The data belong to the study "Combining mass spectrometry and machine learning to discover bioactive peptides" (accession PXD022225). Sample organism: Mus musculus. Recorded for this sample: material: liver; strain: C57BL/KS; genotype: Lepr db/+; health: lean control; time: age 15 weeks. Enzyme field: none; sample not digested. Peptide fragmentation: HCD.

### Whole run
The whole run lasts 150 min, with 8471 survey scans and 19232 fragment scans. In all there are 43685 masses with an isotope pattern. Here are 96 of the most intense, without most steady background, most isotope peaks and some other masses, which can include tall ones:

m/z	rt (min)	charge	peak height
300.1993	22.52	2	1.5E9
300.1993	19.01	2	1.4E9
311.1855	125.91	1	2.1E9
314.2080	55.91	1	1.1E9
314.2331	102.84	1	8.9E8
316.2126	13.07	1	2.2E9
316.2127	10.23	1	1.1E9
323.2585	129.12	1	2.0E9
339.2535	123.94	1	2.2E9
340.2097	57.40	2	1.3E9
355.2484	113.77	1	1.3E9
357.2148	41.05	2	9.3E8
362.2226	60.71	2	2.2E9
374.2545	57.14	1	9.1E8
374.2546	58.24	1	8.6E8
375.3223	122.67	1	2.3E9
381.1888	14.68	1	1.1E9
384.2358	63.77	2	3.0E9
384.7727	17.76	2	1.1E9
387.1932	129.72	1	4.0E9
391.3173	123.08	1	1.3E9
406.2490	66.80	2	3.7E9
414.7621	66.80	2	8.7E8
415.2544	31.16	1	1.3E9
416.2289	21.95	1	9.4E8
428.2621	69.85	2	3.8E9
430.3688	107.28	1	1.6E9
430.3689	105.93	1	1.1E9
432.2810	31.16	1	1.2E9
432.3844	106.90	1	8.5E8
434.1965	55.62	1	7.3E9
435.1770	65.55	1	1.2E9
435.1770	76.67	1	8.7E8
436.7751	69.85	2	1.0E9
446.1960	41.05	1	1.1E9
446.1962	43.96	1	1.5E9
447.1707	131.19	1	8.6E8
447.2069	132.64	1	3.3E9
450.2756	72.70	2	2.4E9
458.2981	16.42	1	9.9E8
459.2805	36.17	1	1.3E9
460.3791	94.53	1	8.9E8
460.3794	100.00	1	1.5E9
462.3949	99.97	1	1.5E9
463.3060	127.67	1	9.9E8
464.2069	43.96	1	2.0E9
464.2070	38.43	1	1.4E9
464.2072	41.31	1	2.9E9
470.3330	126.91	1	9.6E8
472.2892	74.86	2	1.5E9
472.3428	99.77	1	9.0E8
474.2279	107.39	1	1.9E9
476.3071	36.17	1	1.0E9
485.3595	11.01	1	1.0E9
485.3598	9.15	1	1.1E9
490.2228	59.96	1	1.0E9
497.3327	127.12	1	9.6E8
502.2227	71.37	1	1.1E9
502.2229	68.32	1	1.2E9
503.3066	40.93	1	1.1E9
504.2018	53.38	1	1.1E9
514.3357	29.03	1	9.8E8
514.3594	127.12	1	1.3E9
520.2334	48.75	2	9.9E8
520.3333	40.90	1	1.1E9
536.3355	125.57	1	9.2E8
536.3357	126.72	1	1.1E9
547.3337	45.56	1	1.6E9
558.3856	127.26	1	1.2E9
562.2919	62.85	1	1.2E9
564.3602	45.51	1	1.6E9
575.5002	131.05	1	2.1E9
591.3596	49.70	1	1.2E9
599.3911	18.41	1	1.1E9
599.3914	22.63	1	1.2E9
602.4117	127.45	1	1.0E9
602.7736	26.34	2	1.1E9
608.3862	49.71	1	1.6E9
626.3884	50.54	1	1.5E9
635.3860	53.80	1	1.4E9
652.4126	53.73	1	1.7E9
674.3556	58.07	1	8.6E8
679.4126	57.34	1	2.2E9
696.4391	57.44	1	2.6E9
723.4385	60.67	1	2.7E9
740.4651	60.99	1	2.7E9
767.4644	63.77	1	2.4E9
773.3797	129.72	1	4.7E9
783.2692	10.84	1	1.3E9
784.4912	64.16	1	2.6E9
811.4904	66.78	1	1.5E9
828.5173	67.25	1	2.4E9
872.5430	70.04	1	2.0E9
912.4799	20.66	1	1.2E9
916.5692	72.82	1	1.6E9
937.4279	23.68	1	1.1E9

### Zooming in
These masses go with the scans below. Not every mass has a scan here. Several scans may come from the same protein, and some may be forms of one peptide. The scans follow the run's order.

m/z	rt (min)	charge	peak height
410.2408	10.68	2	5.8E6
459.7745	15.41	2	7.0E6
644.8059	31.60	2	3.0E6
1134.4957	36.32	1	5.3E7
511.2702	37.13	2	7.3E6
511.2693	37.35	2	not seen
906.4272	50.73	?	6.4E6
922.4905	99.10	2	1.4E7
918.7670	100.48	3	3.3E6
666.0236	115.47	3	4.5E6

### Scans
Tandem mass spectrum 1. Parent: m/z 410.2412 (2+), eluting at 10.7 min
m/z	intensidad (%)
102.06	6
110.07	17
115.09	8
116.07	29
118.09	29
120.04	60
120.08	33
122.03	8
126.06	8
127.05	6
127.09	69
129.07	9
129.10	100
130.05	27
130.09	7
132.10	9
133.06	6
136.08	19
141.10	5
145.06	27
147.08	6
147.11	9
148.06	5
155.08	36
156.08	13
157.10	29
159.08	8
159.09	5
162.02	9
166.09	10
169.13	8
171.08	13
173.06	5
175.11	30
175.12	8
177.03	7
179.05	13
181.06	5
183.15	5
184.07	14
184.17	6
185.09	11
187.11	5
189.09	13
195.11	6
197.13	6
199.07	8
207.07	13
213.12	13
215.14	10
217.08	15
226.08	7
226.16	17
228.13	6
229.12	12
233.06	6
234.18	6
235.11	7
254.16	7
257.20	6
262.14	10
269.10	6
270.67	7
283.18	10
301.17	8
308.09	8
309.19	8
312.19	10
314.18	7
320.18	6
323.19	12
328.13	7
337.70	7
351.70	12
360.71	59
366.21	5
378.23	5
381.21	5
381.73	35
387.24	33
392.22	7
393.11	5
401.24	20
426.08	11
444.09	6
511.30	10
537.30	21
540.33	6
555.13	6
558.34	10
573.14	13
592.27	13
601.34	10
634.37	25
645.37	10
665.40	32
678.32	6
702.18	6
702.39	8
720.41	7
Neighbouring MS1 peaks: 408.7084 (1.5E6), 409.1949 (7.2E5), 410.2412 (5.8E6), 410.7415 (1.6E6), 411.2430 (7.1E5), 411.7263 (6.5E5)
Fragment assignments: [(118.09, "y1"), (120.08, "Imm-F"), (127.09, "a2"), (155.08, "b2"), (157.10, "y2-H2O"), (175.11, "y2"), (262.14, "y3"), (270.67, "b5-H2O++"), (283.18, "b3"), (314.18, "b6-H2O++"), (323.19, "b6++"), (351.70, "b7++"), (381.73, "y7++"), (401.24, "prec-H2O++"), (537.30, "y5"), (540.33, "b5-H2O"), (558.34, "b5"), (645.37, "b6"), (665.40, "y6"), (702.39, "b7")]
Best match: GPKKFSGV (90%)
Protein: Indolethylamine N-methyltransferase (Inmt, P40936)

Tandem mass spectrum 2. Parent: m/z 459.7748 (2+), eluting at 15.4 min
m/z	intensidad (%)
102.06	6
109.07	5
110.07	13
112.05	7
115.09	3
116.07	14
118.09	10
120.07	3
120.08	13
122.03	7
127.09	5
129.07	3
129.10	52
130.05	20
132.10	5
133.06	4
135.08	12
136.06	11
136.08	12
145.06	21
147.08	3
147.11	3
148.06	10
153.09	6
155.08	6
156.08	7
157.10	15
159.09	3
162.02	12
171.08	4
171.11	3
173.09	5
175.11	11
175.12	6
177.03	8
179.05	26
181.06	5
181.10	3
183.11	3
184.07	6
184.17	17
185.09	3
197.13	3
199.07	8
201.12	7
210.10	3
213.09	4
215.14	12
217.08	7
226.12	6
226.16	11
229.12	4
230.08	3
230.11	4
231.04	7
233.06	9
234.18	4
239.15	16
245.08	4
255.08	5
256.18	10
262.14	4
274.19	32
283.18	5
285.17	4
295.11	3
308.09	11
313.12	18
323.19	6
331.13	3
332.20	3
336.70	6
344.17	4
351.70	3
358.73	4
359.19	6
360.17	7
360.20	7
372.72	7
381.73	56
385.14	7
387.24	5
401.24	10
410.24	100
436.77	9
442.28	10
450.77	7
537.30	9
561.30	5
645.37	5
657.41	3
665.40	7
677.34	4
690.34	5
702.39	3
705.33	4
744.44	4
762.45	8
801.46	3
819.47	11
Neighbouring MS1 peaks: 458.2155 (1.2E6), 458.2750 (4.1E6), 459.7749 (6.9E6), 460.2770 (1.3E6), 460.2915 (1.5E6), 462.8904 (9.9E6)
Against scan 1, the neutral mass is about 99.07 Da heavier. The peaks in common include scan 1's y1, y2, y3, y5, y6 and y7++. Moved by the same mass, divided by the ion's charge: scan 1's b5 to 657.41 (b6 here), b6 to 744.44 (b7 here), b6++ to 372.72 (b7++ here), b7 to 801.46 (b8 here), b7++ to 401.24 (b8++ here).
Fragment assignments: [(118.09, "y1"), (120.08, "Imm-F"), (129.10, "a2"), (157.10, "b2"), (175.11, "y2"), (183.11, "b4-NH3++"), (226.16, "a3"), (262.14, "y3"), (283.18, "int. GPK"), (372.72, "b7++"), (381.73, "y7++"), (401.24, "b8++"), (410.24, "y8++"), (450.77, "prec-H2O++"), (537.30, "y5"), (645.37, "int. PKKFSG"), (657.41, "b6"), (665.40, "y6"), (744.44, "b7"), (762.45, "y7"), (801.46, "b8"), (819.47, "y8")]
Best match: VGPKKFSGV (99%)
Protein: Indolethylamine N-methyltransferase (Inmt, P40936)

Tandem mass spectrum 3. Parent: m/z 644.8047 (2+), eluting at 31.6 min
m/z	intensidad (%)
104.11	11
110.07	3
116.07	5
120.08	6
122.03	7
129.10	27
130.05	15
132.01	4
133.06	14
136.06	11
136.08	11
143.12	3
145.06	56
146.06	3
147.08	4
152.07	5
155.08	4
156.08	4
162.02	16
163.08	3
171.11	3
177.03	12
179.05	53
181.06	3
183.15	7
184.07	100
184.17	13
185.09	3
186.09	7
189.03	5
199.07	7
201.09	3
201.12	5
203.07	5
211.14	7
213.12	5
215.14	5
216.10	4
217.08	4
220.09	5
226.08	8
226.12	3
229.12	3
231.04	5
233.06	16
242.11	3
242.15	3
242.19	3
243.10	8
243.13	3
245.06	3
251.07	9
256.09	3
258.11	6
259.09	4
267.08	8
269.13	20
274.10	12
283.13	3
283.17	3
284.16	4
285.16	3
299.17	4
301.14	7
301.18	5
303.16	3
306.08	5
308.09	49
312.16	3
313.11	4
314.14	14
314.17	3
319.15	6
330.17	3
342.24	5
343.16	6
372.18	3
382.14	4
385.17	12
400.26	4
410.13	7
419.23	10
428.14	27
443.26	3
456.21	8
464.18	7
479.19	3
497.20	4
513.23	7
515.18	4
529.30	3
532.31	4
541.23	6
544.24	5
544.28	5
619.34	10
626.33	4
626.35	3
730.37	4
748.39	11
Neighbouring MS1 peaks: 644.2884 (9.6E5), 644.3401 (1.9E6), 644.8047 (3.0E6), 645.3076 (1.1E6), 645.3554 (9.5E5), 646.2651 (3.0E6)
Fragment assignments: [(133.06, "y1"), (203.07, "y2-NH3"), (220.09, "y2"), (226.08, "b2"), (274.10, "y3-NH3"), (313.11, "b3"), (410.13, "b4-H2O"), (419.23, "y4"), (428.14, "b4"), (513.23, "a5"), (532.31, "y5"), (541.23, "b5"), (619.34, "y6"), (730.37, "y7-H2O"), (748.39, "y7")]
Best match: [Gln->pyro-Glu]-QNSDIESLKASN (90%)
Protein: Endoplasmic reticulum aminopeptidase 1 (Erap1, Q9EQH2)

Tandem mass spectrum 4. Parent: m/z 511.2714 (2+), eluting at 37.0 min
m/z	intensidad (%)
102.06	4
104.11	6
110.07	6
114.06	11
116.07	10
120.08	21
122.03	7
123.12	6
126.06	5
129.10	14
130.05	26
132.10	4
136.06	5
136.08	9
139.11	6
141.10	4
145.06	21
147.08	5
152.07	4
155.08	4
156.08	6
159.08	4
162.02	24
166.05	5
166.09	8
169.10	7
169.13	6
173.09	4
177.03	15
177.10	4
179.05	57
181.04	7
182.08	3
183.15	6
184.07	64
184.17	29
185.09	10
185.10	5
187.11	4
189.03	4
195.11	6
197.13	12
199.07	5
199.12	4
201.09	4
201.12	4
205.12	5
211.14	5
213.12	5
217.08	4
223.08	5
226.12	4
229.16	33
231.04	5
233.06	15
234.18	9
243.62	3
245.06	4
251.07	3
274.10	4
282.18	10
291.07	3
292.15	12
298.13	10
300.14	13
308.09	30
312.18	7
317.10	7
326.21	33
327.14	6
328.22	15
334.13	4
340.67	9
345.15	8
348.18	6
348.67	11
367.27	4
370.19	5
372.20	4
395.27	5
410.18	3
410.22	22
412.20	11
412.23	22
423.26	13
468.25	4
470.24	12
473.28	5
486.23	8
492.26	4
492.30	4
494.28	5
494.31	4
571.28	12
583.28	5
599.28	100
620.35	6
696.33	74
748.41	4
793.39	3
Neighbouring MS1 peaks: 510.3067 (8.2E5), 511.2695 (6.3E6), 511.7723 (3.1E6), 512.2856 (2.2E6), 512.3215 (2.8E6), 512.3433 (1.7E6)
Fragment assignments: [(102.06, "Imm-E"), (114.06, "b1"), (132.10, "y1"), (185.09, "b2"), (211.14, "y2-H2O"), (229.16, "y2"), (300.14, "b5++"), (326.21, "y3"), (348.67, "b6++"), (410.22, "y7-H2O++"), (423.26, "y4"), (470.24, "b4"), (486.23, "int. AERE"), (571.28, "a5"), (599.28, "b5"), (696.33, "b6"), (793.39, "b7")]
Best match: [Acetyl]-AAEREPPPL (99%)
Protein: Sorting nexin-2 (Snx2, Q9CWK8)

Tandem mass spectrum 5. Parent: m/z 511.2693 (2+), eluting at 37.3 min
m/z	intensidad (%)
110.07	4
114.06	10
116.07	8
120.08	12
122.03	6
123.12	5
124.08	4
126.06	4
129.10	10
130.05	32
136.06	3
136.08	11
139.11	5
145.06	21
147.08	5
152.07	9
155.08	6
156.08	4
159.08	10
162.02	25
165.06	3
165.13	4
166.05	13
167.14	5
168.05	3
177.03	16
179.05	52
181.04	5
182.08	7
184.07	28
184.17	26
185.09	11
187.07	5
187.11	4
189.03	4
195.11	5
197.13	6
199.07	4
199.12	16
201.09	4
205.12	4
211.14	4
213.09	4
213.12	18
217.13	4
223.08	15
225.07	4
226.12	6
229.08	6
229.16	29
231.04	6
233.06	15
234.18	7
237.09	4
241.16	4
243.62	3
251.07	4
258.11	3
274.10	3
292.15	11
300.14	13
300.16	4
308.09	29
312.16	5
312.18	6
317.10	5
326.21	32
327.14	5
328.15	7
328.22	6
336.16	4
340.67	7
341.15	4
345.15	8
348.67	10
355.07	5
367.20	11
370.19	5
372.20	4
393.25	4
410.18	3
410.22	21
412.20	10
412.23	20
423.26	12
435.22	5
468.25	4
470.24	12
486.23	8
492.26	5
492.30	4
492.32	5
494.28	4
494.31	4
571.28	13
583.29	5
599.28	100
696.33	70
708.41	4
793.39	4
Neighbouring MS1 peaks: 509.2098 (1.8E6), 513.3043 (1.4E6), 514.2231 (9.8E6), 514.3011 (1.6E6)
Same precursor as scan 4 and at about the same time. The peaks in common include scan 4's b5, b5++, b6, b6++, b7, y2, y3 and y4.
Fragment assignments: [(114.06, "b1"), (185.09, "b2"), (211.14, "y2-H2O"), (229.16, "y2"), (300.14, "b5++"), (326.21, "y3"), (348.67, "b6++"), (410.22, "y7-H2O++"), (423.26, "y4"), (470.24, "b4"), (486.23, "int. AERE"), (571.28, "a5"), (599.28, "b5"), (696.33, "b6"), (708.41, "y6"), (793.39, "b7")]
Best match: [Acetyl]-AAEREPPPL (99%)
Protein: Sorting nexin-2 (Snx2, Q9CWK8)

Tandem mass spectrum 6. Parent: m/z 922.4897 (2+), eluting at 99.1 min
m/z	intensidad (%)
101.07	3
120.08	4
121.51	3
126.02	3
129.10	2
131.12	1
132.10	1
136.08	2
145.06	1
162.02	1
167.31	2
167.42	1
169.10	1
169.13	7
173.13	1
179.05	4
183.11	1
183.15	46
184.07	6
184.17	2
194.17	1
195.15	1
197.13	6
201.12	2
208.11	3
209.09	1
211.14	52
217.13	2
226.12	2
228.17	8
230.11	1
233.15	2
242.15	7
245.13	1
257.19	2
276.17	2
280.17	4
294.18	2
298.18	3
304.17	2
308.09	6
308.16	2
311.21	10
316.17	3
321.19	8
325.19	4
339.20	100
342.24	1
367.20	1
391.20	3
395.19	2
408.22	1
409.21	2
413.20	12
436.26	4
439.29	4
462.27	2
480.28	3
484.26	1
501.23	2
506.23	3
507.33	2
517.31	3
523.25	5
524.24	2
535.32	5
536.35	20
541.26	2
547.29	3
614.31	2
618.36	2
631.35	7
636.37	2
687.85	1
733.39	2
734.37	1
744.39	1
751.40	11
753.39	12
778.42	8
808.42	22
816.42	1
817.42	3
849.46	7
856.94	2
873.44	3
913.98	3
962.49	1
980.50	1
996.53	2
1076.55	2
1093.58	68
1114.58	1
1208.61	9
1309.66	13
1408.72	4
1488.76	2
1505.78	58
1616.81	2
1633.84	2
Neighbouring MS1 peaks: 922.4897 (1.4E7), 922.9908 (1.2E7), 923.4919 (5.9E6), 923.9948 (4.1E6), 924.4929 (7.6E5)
Fragment assignments: [(101.07, "Imm-Q"), (120.08, "Imm-F"), (132.10, "y1"), (169.13, "int. PV-CO"), (173.13, "int. VT-CO"), (183.11, "int. VT-H2O"), (183.15, "a2"), (197.13, "int. PV"), (201.12, "int. VT"), (211.14, "b2"), (217.13, "int. PF-CO"), (226.12, "int. QP"), (230.11, "int. QT"), (233.15, "y2"), (242.15, "int. LQ"), (245.13, "int. PF"), (280.17, "int. PVT-H2O"), (298.18, "int. PVT"), (311.21, "a3"), (316.17, "int. PFA"), (321.19, "b3-H2O"), (325.19, "int. QPV"), (339.20, "b3"), (413.20, "int. PVTD"), (436.26, "b4"), (507.33, "a5"), (517.31, "y4"), (535.32, "b5"), (547.29, "y9++"), (618.36, "b6-H2O"), (631.35, "y5"), (636.37, "b6"), (733.39, "b7-H2O"), (734.37, "b7-NH3"), (744.39, "y13-H2O++"), (751.40, "b7"), (753.39, "y13++"), (778.42, "y6"), (808.42, "y14-H2O++"), (817.42, "y14++"), (849.46, "y7"), (856.94, "b15++"), (913.98, "prec-NH3++"), (996.53, "y8"), (1076.55, "y9-NH3"), (1093.58, "y9"), (1208.61, "y10"), (1309.66, "y11"), (1408.72, "y12"), (1488.76, "y13-NH3"), (1505.78, "y13"), (1616.81, "y14-NH3"), (1633.84, "y14")]
Best match: PLQPVTDPFAFNRQTL (99%)
Protein: Protein transport protein Sec16A (Sec16a, E9QAT4)

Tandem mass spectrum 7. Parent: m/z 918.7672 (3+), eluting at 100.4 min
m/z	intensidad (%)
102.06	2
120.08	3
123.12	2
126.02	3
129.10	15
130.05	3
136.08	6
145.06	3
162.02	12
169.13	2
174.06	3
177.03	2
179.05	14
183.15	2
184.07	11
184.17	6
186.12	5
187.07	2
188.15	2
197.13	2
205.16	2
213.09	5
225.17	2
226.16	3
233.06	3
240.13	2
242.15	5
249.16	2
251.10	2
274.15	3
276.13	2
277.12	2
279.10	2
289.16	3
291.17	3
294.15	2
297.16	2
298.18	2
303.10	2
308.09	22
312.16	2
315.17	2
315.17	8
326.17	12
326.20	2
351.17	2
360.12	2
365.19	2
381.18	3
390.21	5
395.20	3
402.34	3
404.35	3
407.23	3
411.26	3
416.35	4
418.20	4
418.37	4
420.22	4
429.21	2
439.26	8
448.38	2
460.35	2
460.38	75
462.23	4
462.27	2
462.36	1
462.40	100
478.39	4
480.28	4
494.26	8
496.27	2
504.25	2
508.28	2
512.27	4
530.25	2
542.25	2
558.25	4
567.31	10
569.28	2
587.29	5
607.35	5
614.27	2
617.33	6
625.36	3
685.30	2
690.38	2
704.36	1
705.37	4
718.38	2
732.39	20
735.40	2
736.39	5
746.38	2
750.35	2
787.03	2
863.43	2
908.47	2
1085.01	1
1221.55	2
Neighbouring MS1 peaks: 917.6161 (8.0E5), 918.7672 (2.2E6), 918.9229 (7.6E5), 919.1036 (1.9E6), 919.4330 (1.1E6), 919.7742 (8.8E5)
Fragment assignments: [(102.06, "y1-H2O"), (120.08, "Imm-F"), (136.08, "Imm-Y"), (174.06, "b1"), (294.15, "b5++"), (303.10, "b2"), (360.12, "b3"), (569.28, "b5-H2O"), (587.29, "b5"), (718.38, "y6-H2O"), (736.39, "y6"), (750.35, "b6"), (863.43, "b7"), (1221.55, "b11")]
Best match: [Acetyl]-MEGKVYIGGEDYEKEFTPKDYLT (90%)
Protein: Indolethylamine N-methyltransferase (Inmt, P40936)

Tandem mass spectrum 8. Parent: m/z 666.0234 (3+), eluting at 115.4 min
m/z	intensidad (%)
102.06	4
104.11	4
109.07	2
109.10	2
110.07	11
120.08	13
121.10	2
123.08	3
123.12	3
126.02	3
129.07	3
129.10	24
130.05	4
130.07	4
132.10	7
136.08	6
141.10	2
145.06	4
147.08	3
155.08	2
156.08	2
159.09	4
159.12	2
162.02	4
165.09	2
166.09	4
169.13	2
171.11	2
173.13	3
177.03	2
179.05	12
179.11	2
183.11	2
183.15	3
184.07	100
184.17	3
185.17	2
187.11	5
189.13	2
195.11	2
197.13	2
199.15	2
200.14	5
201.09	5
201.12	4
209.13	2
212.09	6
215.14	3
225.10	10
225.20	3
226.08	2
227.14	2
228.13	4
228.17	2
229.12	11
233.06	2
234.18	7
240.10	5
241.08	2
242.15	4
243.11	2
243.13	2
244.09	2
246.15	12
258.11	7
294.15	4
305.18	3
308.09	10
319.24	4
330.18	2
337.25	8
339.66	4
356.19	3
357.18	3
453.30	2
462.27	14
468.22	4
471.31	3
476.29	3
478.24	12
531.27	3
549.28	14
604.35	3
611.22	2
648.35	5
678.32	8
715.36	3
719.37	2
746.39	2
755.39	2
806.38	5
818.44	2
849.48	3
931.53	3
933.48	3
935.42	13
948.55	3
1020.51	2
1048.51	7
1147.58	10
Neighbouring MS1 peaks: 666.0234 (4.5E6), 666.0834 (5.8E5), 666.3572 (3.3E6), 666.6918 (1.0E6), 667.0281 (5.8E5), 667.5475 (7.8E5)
Fragment assignments: [(102.06, "Imm-E"), (110.07, "Imm-H"), (120.08, "Imm-F"), (132.10, "y1"), (225.10, "b2"), (228.13, "y2-H2O"), (229.12, "y2-NH3"), (246.15, "y2"), (339.66, "b7++"), (356.19, "y3-H2O"), (357.18, "y3-NH3"), (468.22, "b9++"), (476.29, "int. KFSL"), (478.24, "b5"), (531.27, "b6-H2O"), (549.28, "b6"), (678.32, "b7"), (746.39, "b14-H2O++"), (755.39, "b14++"), (806.38, "b8"), (849.48, "y7"), (931.53, "y8-NH3"), (935.42, "b9"), (948.55, "y8"), (1020.51, "a10"), (1048.51, "b10"), (1147.58, "b11")]
Best match: HSGPVAEQEIVKFSLQNL (99%)
Protein: Indolethylamine N-methyltransferase (Inmt, P40936)

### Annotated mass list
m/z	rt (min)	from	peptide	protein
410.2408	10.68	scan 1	GPKKFSGV	Inmt
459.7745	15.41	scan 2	VGPKKFSGV	Inmt
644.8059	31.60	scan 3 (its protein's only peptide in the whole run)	[Gln->pyro-Glu]-QNSDIESLKASN	Erap1 (rests on one peptide)
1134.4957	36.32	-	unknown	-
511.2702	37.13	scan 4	[Acetyl]-AAEREPPPL	Snx2
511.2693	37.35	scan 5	[Acetyl]-AAEREPPPL	Snx2
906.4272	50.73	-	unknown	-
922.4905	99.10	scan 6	PLQPVTDPFAFNRQTL	Sec16a
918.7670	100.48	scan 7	[Acetyl]-MEGKVYIGGEDYEKEFTPKDYLT	Inmt
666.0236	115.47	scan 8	HSGPVAEQEIVKFSLQNL	Inmt

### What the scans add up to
- Scans 1, 2, 7 and 8: 4 peptides of Indolethylamine N-methyltransferase (Inmt, P40936). These scans cover residues 1-23, 29-46 and 207-215 of its 264 residues.